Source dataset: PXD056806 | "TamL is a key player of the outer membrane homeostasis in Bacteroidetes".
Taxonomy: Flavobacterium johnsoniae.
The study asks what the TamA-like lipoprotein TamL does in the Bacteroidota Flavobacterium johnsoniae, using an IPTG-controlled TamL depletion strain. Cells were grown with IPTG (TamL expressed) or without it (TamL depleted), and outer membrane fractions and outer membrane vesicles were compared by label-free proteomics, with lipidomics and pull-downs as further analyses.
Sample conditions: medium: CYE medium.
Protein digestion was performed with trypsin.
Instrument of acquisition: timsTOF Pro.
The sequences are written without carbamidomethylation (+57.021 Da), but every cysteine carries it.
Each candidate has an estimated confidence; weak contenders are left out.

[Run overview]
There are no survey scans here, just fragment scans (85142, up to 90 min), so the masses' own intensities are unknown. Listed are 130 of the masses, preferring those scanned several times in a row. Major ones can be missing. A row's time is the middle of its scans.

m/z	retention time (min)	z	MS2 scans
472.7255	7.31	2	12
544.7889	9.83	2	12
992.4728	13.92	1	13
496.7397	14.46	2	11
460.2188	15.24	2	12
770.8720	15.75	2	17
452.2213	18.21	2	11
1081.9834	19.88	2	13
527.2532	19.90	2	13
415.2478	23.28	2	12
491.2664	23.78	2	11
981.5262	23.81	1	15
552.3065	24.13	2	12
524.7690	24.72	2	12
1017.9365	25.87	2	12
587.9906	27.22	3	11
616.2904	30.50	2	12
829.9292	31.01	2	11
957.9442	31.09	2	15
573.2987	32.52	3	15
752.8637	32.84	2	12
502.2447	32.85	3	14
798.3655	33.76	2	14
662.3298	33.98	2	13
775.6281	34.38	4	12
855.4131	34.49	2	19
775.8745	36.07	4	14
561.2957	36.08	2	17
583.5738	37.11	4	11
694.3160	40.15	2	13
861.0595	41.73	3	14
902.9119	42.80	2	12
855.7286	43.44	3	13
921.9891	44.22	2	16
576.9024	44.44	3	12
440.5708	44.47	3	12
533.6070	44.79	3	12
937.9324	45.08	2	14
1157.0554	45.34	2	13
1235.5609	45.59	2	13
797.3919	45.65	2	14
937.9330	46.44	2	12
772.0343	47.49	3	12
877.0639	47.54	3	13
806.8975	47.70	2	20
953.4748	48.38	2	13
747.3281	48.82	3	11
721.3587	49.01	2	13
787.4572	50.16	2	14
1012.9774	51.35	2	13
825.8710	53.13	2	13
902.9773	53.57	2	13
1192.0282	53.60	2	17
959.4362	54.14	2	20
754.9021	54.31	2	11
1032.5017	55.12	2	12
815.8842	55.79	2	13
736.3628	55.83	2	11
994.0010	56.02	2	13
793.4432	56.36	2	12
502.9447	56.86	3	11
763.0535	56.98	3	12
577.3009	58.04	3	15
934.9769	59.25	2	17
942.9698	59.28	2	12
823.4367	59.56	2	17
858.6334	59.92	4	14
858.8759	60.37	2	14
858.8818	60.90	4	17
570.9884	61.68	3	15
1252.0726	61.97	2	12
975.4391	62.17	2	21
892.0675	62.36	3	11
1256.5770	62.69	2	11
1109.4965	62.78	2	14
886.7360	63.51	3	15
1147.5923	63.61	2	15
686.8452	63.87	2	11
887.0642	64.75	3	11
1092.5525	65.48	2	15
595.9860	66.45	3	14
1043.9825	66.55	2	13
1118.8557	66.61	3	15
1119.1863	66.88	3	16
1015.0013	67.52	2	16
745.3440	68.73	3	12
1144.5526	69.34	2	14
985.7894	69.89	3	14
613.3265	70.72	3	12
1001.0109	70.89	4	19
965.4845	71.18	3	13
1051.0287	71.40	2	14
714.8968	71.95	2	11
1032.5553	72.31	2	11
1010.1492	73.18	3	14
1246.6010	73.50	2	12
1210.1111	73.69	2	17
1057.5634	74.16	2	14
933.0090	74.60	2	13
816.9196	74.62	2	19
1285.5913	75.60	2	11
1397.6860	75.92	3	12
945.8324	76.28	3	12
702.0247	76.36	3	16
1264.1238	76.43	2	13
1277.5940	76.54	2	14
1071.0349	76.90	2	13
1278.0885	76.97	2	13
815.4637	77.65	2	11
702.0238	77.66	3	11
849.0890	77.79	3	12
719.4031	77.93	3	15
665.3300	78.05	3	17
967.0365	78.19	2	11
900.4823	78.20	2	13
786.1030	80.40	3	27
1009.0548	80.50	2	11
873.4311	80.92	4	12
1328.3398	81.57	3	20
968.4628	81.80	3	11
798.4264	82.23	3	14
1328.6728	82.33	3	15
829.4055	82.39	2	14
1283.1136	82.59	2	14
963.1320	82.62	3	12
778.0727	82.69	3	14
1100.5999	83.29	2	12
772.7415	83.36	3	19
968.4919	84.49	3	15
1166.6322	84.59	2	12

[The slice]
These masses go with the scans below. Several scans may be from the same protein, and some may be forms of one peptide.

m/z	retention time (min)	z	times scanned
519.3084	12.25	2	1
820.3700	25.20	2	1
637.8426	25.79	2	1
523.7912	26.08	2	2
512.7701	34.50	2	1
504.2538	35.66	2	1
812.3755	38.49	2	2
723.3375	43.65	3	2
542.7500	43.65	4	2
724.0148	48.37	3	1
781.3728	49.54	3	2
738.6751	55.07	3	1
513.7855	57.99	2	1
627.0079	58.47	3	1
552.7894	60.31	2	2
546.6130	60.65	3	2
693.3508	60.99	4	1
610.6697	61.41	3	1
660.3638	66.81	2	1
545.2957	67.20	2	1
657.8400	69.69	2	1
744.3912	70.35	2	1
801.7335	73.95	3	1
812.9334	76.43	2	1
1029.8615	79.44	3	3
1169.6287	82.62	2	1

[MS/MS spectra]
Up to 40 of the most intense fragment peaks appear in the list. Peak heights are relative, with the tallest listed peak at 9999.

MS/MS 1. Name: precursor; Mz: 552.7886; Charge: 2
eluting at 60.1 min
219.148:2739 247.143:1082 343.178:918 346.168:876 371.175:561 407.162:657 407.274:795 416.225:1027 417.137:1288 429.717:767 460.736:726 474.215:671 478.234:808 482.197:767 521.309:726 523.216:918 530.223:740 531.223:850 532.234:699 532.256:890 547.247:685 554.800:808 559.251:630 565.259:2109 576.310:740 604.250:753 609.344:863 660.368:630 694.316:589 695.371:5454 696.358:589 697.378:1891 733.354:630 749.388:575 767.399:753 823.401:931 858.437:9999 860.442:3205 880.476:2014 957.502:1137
Annotated peaks:
219.148  a2
247.143  b2
429.717  y7++
521.309  y4
695.371  y6
858.437  y7
957.502  y8
Peptide call: FVYSSNLFK (confidence 0.99)

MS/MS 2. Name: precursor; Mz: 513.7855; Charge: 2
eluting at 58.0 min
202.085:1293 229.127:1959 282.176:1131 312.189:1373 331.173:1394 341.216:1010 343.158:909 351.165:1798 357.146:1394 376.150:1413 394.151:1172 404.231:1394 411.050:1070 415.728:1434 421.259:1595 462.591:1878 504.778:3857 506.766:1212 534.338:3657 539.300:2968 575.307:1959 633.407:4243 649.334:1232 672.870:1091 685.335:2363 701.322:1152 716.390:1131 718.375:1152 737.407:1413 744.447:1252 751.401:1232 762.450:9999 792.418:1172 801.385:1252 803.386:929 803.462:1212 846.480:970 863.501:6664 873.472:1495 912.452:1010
Annotated peaks:
376.150  b3-H2O
404.231  y3-NH3
421.259  y3
504.778  precursor-H2O++
534.338  y4
633.407  y5
744.447  y6-H2O
762.450  y6
846.480  y7-NH3
863.501  y7
Peptide call: YTEVLFVR (confidence 0.70); YTEVIFVR (confidence 0.25)
Mass alone cannot separate the I and L versions.

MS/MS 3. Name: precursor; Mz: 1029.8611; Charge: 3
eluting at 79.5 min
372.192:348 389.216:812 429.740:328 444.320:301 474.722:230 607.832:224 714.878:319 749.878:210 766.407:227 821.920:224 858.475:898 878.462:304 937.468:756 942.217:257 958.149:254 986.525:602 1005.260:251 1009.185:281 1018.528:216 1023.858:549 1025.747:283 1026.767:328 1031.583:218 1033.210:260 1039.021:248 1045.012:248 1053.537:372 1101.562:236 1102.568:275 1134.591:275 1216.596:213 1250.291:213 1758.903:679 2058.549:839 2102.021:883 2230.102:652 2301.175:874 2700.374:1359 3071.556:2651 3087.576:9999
Annotated peaks:
372.192  b3-NH3
389.216  b3
429.740  y8++
444.320  y4
607.832  y11++
714.878  y13++
821.920  b15-NH3++
858.475  y8
937.468  b17++
986.525  y9
1023.858  precursor-H2O+++
1101.562  y10
1102.568  y20++
1134.591  b10
1758.903  b16
2102.021  b19
2230.102  b20
2301.175  y21
3087.576  precursor
Peptide call: QFLPETAPHLEAPVEVDLDQPMADILAK (confidence 0.90)

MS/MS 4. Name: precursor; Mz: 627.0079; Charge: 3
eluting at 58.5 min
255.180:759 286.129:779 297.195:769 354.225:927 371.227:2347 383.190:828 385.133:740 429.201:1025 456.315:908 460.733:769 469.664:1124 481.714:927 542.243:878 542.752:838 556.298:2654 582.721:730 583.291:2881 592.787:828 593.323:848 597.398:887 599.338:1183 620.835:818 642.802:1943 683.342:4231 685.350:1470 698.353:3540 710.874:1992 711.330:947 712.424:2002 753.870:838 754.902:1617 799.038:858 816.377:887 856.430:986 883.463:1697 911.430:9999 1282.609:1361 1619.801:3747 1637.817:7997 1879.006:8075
Annotated peaks:
371.227  b3
597.398  b5
683.342  y5
698.353  y12++
712.424  b6
754.902  y13++
883.463  y15++
911.430  y7
1282.609  y11
1619.801  y14-H2O
1637.817  y14
1879.006  precursor
Peptide call: IKELLDAGKPMPEYFK (confidence 0.99)

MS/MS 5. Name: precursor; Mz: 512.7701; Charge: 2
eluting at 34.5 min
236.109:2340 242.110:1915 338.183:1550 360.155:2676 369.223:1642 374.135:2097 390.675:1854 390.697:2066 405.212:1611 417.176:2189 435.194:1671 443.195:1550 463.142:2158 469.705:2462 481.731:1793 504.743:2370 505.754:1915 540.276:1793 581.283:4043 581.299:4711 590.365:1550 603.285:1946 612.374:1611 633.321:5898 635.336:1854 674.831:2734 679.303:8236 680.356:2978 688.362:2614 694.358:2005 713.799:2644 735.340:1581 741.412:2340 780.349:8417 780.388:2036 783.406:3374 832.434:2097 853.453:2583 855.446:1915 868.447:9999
Annotated peaks:
581.299  y5
680.356  y6
868.447  y8
Peptide call: GVSTVFETGK (confidence 0.90)

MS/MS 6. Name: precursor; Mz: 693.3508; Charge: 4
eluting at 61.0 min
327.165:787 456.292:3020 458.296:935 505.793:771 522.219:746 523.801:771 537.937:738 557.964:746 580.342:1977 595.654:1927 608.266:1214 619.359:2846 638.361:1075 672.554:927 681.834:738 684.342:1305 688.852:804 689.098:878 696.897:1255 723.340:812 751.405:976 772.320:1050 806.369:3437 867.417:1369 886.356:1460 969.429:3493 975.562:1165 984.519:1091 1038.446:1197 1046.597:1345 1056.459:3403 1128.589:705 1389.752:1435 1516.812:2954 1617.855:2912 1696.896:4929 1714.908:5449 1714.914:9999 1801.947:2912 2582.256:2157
Annotated peaks:
327.165  internal PTQ
456.292  y4
522.219  internal DDKY
523.801  y9++
580.342  y10++
619.359  y5
688.852  precursor-H2O++++
689.098  precursor-NH3++++
806.369  b7
867.417  y22+++
969.429  b8
975.562  y8
1038.446  b9-H2O
1046.597  y9
1056.459  b9
1128.589  y19++
1516.812  y13
1617.855  y14
1696.896  y15-H2O
1714.914  y15
1801.947  y16
2582.256  y22-H2O
Peptide call: GLNDDKYYSPTQNDLAEVKYPLAR (confidence 0.99)

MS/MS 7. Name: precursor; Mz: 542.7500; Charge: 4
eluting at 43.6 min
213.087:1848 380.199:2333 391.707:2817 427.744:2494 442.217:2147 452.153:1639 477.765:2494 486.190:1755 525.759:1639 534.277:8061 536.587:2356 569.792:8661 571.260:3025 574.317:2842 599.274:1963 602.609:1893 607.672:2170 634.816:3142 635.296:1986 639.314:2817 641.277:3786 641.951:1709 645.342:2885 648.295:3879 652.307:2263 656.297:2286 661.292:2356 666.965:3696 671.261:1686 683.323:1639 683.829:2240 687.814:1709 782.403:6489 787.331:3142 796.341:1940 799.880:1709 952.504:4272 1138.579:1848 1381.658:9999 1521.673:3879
Annotated peaks:
213.087  internal PD
380.199  y10+++
391.707  y6++
525.759  y9-NH3++
534.277  y9++
569.792  y10++
571.260  b6
574.317  y4
645.342  y5
782.403  y6
787.331  b8
952.504  y8
1138.579  y10
1381.658  y12
Peptide call: AVGPDMSENEADGIHAYVHR (confidence 0.90)

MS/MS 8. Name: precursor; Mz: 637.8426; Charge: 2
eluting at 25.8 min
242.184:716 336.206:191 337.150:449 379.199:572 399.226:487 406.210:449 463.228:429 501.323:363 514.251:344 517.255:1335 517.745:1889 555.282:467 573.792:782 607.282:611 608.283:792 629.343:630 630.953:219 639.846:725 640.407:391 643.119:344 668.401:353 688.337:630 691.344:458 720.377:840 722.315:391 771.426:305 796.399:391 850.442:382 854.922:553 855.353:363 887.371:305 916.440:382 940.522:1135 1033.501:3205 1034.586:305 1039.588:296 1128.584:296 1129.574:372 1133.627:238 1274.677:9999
Annotated peaks:
242.184  b2
406.210  y3
463.228  y4
514.251  internal PSEIS
517.255  y10++
573.792  y11++
607.282  y6
640.407  a6
668.401  b6
720.377  y7
1033.501  y10
1128.584  b11
1129.574  y11-NH3
1274.677  precursor
Peptide call: KLPSEISGGMQK (confidence 0.99)

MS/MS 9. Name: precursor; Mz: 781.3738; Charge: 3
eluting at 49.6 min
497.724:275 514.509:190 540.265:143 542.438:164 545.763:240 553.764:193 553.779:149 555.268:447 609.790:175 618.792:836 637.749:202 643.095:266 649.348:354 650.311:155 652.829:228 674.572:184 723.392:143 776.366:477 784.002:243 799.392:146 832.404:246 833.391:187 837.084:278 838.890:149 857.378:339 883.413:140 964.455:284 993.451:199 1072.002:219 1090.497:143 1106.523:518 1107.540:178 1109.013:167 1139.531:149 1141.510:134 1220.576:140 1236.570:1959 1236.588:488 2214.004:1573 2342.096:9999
Annotated peaks:
553.764  b10++
609.790  y12-H2O++
618.792  y12++
649.348  y6
652.829  b12++
964.455  y17++
993.451  b9
1072.002  y20++
1106.523  b10
1139.531  y11
1236.570  y12
2214.004  y21
2342.096  precursor
Peptide call: KASAGYYDHLPTSGNMAGQAFR (confidence 0.90)

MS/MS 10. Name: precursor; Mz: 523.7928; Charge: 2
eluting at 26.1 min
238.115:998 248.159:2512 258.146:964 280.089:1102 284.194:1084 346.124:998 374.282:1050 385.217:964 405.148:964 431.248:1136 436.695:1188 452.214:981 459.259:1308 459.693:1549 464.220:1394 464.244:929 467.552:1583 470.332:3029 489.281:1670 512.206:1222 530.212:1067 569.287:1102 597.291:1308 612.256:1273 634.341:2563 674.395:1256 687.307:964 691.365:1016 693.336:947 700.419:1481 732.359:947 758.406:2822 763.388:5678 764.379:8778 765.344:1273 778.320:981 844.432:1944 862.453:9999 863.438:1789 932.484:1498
Annotated peaks:
248.159  y2
258.146  internal GSI
284.194  b3
431.248  y4-NH3
634.341  y6
763.388  y7
844.432  y8-H2O
862.453  y8
Peptide call: AIVEEGSITK (confidence 0.90)

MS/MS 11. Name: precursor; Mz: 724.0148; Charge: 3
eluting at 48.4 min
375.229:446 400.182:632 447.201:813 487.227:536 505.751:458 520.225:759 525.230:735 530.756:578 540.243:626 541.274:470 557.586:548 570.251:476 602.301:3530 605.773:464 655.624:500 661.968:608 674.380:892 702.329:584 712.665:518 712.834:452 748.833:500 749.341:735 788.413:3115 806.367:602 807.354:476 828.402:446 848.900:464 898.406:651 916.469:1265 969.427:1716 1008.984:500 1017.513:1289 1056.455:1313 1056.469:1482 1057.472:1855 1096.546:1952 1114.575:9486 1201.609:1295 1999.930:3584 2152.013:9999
Compared with scan 6, this peptide measures about 600.35 Da lighter. The peaks in common include that scan's b7, b8 and b9. Moved by the same mass, divided by the ion's charge: scan 6's y13 to 916.469 (y8 here), y14 to 1017.513 (y9 here), y15 to 1114.575 (y10 here), y16 to 1201.609 (y11 here), y19++ to 828.402 (y14++ here).
Annotated peaks:
375.229  y3
400.182  b4
520.225  b9-NH3++
570.251  internal DKYY
674.380  y6
748.833  b13++
749.341  b13++ 13C
788.413  y7
806.367  b7
828.402  y14++
898.406  b16++
916.469  y8
969.427  b8
1017.513  y9
1056.469  b9
1057.472  b9 13C
1096.546  y10-H2O
1114.575  y10
1201.609  y11
1999.930  y17
Peptide call: GLNDDKYYSPTQNDLAEVK (confidence 0.99)

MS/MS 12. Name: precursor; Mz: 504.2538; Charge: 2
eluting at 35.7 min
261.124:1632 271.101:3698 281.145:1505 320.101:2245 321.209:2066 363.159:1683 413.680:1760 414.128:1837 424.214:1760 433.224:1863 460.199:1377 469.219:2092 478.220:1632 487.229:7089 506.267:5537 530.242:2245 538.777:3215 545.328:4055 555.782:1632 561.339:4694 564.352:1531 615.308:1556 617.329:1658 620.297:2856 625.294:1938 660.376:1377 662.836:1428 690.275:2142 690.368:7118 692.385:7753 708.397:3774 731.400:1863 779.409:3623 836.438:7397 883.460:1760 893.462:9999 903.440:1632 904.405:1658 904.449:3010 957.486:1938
Annotated peaks:
561.339  y5
692.385  y6
779.409  y7
836.438  y8
893.462  y9
Peptide call: NGGSMVMLAK (confidence 0.99)

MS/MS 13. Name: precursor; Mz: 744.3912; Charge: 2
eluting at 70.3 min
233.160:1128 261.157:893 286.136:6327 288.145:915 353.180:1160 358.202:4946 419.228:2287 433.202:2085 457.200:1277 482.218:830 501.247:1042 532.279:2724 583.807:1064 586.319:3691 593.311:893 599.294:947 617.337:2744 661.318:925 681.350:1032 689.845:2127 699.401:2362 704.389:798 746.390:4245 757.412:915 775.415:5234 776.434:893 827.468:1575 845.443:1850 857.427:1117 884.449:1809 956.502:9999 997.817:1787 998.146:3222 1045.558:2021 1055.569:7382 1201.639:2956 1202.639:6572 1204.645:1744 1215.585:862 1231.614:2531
Annotated peaks:
261.157  internal IF
286.136  b3
358.202  y3
433.202  b4
532.279  b5
586.319  y5
593.311  y10-NH3++
661.318  b6
699.401  y6
827.468  y7
884.449  b8-H2O
956.502  y8
1055.569  y9
1202.639  y10
Peptide call: DGIFVEQLEVNPK (confidence 0.99)

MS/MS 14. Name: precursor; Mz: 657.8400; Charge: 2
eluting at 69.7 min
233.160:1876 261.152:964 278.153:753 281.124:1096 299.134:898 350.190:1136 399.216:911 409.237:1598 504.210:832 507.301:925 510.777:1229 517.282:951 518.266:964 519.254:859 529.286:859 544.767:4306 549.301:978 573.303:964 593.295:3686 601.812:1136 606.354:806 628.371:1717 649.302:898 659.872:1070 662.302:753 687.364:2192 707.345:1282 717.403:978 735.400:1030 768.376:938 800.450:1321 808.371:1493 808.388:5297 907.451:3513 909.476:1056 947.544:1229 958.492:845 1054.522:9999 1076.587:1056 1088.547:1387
Annotated peaks:
233.160  a2
507.301  b4
519.254  y9-NH3++
593.295  y5
707.345  y6
808.388  y7
907.451  y8
1054.522  y9
Peptide call: LFFVTNPYADK (confidence 0.99)

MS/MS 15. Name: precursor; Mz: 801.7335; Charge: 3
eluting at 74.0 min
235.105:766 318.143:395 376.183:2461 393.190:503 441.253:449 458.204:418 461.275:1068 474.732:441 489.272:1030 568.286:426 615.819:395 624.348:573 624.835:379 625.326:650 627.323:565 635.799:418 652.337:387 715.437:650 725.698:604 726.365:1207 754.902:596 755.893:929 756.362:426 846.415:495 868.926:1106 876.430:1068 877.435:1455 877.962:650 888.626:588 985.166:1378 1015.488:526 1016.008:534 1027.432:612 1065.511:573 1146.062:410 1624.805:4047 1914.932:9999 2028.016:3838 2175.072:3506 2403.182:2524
Annotated peaks:
376.183  b3
461.275  a4
489.272  b4
624.835  y10++
652.337  b5
725.698  y17+++
754.902  y12++
876.430  y14++
1914.932  y15
2028.016  y16
2175.072  y17
2403.182  precursor
Peptide call: IDFIYQDPYPILKDDTQYR (confidence 0.90)

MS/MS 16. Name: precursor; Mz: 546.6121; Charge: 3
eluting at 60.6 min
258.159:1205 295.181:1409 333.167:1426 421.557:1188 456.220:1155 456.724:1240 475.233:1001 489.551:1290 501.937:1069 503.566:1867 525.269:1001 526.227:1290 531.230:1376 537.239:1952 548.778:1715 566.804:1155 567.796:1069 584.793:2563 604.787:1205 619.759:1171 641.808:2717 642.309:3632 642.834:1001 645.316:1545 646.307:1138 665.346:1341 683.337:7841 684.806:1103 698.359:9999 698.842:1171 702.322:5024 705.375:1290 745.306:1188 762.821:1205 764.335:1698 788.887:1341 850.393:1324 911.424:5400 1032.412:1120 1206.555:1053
Compared with scan 4, this peptide measures about 241.19 Da lighter. The peaks in common include that scan's y5, y7 and y12++.
Annotated peaks:
333.167  y5-H2O++
456.220  y7++
456.724  y7++ 13C
548.778  y9++
641.808  y11++
642.309  y11++ 13C
683.337  y5
698.359  y12++
911.424  y7
Peptide call: ELLDAGKPMPEYFK (confidence 0.90)

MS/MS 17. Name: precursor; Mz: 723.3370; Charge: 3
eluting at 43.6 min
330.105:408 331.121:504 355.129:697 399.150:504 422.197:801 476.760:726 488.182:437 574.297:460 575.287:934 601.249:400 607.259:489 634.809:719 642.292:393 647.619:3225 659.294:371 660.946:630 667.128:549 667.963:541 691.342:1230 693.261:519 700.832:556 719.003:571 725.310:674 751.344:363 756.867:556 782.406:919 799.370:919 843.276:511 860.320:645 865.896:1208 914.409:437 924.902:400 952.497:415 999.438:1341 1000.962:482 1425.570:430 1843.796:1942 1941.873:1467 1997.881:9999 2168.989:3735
Annotated peaks:
422.197  b5-H2O
476.760  y8++
647.619  y17+++
691.342  y12++
782.406  y6
799.370  y14++
952.497  y8
999.438  y18++
1843.796  y16
1997.881  y18
Peptide call: AVGPDMSENEADGIHAYVHR (confidence 0.90)

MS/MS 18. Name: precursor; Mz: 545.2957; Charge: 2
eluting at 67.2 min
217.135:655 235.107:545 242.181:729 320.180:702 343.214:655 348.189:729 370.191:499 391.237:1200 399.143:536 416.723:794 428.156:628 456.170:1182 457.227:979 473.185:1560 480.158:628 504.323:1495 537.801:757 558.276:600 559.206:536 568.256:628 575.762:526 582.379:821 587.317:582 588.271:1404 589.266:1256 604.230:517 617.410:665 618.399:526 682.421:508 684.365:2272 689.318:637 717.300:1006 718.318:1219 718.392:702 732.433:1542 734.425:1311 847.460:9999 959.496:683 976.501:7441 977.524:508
Annotated peaks:
391.237  y3
457.227  internal DDIL
473.185  b4
504.323  y4
568.256  b5-H2O
617.410  y5
732.433  y6
847.460  y7
976.501  y8
Peptide call: IEDDILMLK (confidence 0.99)

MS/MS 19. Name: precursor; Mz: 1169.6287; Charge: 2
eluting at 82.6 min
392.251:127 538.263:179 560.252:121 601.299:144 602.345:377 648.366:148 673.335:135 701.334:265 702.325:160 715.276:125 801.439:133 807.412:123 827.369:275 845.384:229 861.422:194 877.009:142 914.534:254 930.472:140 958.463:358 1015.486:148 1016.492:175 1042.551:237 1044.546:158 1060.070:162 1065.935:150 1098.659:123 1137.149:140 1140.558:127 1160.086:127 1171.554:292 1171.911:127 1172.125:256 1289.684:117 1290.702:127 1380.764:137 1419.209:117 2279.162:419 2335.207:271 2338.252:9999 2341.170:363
Annotated peaks:
602.345  y5
673.335  a6
701.334  b6
801.439  y7
827.369  b8-H2O
845.384  b8
914.534  y8
930.472  a9
958.463  b9
1015.486  b10
1016.492  b10 13C
1098.659  y10
1380.764  y14
2338.252  precursor
Peptide call: YGGFYLGSIGGPAAILAQDNILK (confidence 0.90)

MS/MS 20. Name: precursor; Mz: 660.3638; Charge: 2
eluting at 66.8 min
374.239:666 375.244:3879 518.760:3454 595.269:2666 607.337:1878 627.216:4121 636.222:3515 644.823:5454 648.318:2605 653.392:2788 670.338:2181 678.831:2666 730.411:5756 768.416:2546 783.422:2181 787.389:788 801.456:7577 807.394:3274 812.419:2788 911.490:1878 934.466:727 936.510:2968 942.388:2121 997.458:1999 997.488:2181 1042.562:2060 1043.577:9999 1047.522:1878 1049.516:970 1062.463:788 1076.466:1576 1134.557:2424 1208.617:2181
Annotated peaks:
374.239  y3
730.411  y6
783.422  y7-H2O
801.456  y7
1042.562  b9-NH3
1043.577  y9
Peptide call: IYELANEILNK (confidence 0.90)

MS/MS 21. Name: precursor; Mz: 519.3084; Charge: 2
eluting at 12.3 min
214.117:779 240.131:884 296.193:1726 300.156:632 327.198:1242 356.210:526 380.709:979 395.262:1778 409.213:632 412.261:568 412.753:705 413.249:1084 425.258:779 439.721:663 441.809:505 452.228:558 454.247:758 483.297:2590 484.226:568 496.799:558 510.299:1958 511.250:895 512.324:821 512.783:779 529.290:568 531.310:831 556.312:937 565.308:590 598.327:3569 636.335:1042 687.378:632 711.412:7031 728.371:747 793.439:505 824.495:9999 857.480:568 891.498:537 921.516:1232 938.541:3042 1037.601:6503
Annotated peaks:
214.117  b2
300.156  internal IDA
327.198  b3
356.210  y6++
412.261  y3
412.753  y7++
483.297  y4
510.299  precursor-H2O++
598.327  y5
711.412  y6
824.495  y7
891.498  b8
921.516  y8-NH3
938.541  y8
1037.601  precursor
Peptide call: VNLIDAHKK (confidence 0.99)

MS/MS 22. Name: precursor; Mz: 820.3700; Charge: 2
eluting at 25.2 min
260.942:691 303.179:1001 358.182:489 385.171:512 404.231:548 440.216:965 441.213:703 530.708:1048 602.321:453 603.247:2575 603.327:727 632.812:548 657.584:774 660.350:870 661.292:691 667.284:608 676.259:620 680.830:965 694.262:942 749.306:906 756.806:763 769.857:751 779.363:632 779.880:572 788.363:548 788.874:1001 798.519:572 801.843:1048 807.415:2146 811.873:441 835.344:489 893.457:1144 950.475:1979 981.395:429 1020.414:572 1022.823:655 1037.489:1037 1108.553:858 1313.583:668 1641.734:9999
Annotated peaks:
303.179  y3
385.171  b4
404.231  y4
602.321  y6
603.247  b6
769.857  y16++
811.873  precursor-NH3++
893.457  y9
950.475  y10
981.395  b10
1020.414  b11-H2O
1037.489  y11
1108.553  y12
Peptide call: TPEGM[Oxidation]ASGSFGPTTAGR (confidence 0.99)

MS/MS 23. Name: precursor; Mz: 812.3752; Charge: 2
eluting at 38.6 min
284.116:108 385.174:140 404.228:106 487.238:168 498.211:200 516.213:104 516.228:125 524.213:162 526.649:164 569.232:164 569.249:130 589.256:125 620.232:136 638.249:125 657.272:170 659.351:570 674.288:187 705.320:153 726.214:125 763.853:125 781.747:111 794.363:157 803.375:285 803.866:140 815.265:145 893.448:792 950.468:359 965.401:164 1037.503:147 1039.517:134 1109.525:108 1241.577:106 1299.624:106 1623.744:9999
Relative to scan 22, this peptide measures about 15.99 Da lighter. Shared peaks include scan 22's b4, y4, y9, y10 and y11. Shifted by that mass: that scan's b10 to 965.401.
Annotated peaks:
385.174  b4
404.228  y4
498.211  b5-H2O
516.213  b5
569.232  b6-H2O
659.351  y7
674.288  b7
803.375  precursor-H2O++
803.866  precursor-NH3++
893.448  y9
950.468  y10
965.401  b10
1037.503  y11
1623.744  precursor
Peptide call: TPEGMASGSFGPTTAGR (confidence 0.90)

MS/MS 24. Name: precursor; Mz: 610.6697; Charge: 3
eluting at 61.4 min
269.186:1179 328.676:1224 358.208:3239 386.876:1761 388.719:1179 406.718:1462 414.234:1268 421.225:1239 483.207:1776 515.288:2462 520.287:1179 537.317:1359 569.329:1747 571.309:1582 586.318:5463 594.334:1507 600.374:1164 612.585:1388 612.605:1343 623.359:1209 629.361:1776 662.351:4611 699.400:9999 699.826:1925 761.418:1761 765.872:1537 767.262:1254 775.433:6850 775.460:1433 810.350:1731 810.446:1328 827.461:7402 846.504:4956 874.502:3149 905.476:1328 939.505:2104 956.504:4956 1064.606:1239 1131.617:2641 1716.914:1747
Compared with scan 13, the neutral mass is about 342.22 Da heavier. The peaks in common include scan 13's y3, y5, y6, y7 and y8. Shifted by that mass: scan 13's b4 to 775.433 (b7 here), b5 to 874.502 (b8 here).
Annotated peaks:
358.208  y3
414.234  y7++
586.318  y5
699.400  y6
775.433  b7
827.461  y7
846.504  a8
874.502  b8
956.504  y8
1716.914  y15
Peptide call: ITKDGIFVEQLEVNPK (confidence 0.95)

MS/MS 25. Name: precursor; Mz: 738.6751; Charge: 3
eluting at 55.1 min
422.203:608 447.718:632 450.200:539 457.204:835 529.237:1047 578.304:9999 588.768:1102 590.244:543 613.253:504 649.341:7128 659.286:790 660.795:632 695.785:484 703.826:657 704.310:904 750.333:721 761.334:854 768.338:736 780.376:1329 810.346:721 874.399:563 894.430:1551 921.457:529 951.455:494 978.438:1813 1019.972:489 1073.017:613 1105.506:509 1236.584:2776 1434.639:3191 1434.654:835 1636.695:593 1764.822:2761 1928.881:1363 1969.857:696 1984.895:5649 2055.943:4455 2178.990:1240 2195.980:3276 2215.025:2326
Compared with scan 9, the neutral mass is about 128.10 Da lighter. Shared peaks include scan 9's y6 and y12. Moved by the same mass, divided by the ion's charge: that scan's b10 to 978.438 (b9 here), b12++ to 588.768 (b11++ here).
Annotated peaks:
422.203  a5
447.718  y8++
450.200  b5
457.204  internal PTSGN
529.237  b10-H2O++
578.304  y5
588.768  b11++
613.253  b6
649.341  y6
660.795  b13++
780.376  y7
810.346  b16-NH3++
874.399  y16-NH3++
894.430  y8
951.455  y9
978.438  b9
1019.972  y19-NH3++
1236.584  y12
1434.639  b14
1636.695  b16
1764.822  y16
1984.895  y18
2055.943  y19
Peptide call: ASAGYYDHLPTSGNMAGQAFR (confidence 0.99)

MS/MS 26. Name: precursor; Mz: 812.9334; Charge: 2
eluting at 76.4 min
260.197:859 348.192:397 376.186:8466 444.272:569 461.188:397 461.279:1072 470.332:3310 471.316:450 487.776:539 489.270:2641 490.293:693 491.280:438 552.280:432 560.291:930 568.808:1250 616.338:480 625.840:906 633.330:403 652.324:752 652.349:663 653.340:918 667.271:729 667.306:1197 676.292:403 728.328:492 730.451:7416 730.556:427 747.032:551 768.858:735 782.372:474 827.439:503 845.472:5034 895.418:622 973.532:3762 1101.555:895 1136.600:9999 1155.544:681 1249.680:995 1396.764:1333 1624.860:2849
Relative to scan 15, this peptide measures about 778.33 Da lighter. The peaks in common include that scan's b3, b4 and b5. Moved by the same mass: that scan's y15 to 1136.600 (y9 here), y16 to 1249.680 (y10 here), y17 to 1396.764 (y11 here).
Annotated peaks:
260.197  y2
348.192  a3
376.186  b3
470.332  y4
489.270  b4
552.280  internal FIYQ
560.291  y9-NH3++
568.808  y9++
616.338  y10-H2O++
652.324  b5
730.451  y6
845.472  y7
895.418  b7
973.532  y8
1136.600  y9
1155.544  b9
1249.680  y10
1396.764  y11
1624.860  precursor
Peptide call: IDFIYQDPYPILK (confidence 0.99)

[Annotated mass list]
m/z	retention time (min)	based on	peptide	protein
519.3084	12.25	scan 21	VNLIDAHKK	Phospholipid/cholesterol/gamma-HCH transport system ATP-binding protein (A0A1M5LER4)
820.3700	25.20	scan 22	TPEGM[Oxidation]ASGSFGPTTAGR	Fumarate hydratase class I (A0A1M5RAY2)
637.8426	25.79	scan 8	KLPSEISGGMQK	Phospholipid/cholesterol/gamma-HCH transport system ATP-binding protein (A0A1M5LER4)
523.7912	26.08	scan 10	AIVEEGSITK	LysR family transcriptional regulator, regulator for metE and metH (A0A1M5RAV1)
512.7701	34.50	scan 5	GVSTVFETGK	Phospholipid/cholesterol/gamma-HCH transport system ATP-binding protein (A0A1M5LER4)
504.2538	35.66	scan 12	NGGSMVMLAK	Fumarate hydratase class I (A0A1M5RAY2)
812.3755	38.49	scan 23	TPEGMASGSFGPTTAGR	Fumarate hydratase class I (A0A1M5RAY2)
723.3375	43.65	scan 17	AVGPDMSENEADGIHAYVHR	Xaa-Pro aminopeptidase (A5FN99)
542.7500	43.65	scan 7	AVGPDMSENEADGIHAYVHR	Xaa-Pro aminopeptidase (A5FN99)
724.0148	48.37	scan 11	GLNDDKYYSPTQNDLAEVK	Phosphate ABC transporter substrate-binding protein, PhoT family (A0A1M7ESP7)
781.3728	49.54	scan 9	KASAGYYDHLPTSGNMAGQAFR	Fumarate hydratase class I (A0A1M5RAY2)
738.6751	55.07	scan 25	ASAGYYDHLPTSGNMAGQAFR	Fumarate hydratase class I (A0A1M5RAY2)
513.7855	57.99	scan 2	YTEVLFVR (I or L uncertain)	Xaa-Pro aminopeptidase (A5FN99)
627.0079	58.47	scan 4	IKELLDAGKPMPEYFK	Fumarate hydratase class I (A0A1M5RAY2)
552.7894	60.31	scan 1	FVYSSNLFK	Phospholipid/cholesterol/gamma-HCH transport system ATP-binding protein (A0A1M5LER4)
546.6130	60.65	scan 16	ELLDAGKPMPEYFK	Fumarate hydratase class I (A0A1M5RAY2)
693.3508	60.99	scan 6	GLNDDKYYSPTQNDLAEVKYPLAR	Phosphate ABC transporter substrate-binding protein, PhoT family (A0A1M7ESP7)
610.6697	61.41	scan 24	ITKDGIFVEQLEVNPK	Fumarate hydratase class I (A0A1M5RAY2)
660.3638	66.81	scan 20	IYELANEILNK	LysR family transcriptional regulator, regulator for metE and metH (A0A1M5RAV1)
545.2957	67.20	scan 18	IEDDILMLK	Xaa-Pro aminopeptidase (A5FN99)
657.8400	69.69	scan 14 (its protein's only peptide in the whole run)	LFFVTNPYADK	Uncharacterized protein (A0A1M5MLQ4) (rests on one peptide)
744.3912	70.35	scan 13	DGIFVEQLEVNPK	Fumarate hydratase class I (A0A1M5RAY2)
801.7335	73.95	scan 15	IDFIYQDPYPILKDDTQYR	Fumarate hydratase class I (A0A1M5RAY2)
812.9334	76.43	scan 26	IDFIYQDPYPILK	Fumarate hydratase class I (A0A1M5RAY2)
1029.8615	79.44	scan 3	QFLPETAPHLEAPVEVDLDQPMADILAK	Fumarate hydratase class I (A0A1M5RAY2)
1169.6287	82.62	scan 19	YGGFYLGSIGGPAAILAQDNILK	Fumarate hydratase class I (A0A1M5RAY2)

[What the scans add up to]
- Scans 1, 5, 8 and 21: 4 peptides of Phospholipid/cholesterol/gamma-HCH transport system ATP-binding protein (SAMN05444388_103436, A0A1M5LER4). These scans cover residues 19-28, 125-144 and 236-244 of its 254 residues.
- Scans 2, 7, 17 and 18: 3 peptides of Xaa-Pro aminopeptidase (Fjoh_0276, A5FN99). These scans cover residues 99-106, 231-250 and 424-432 of its 467 residues.
- Scans 3, 4, 9, 12, 13, 15, 16, 19, 22, 23, 24, 25 and 26: 12 peptides of Fumarate hydratase class I (SAMN05444388_10878, A0A1M5RAY2). These scans cover residues 2-20, 245-266, 326-369, 396-411, 423-439, 450-459 and 473-495 of its 534 residues.
- Scans 6 and 11: 2 peptides of Phosphate ABC transporter substrate-binding protein, PhoT family (SAMN05444388_1118, A0A1M7ESP7). These scans cover residues 228-251 of its 307 residues.
- Scans 10 and 20: 2 peptides of LysR family transcriptional regulator, regulator for metE and metH (SAMN05444388_10868, A0A1M5RAV1). These scans cover residues 11-20 and 64-74 of its 299 residues.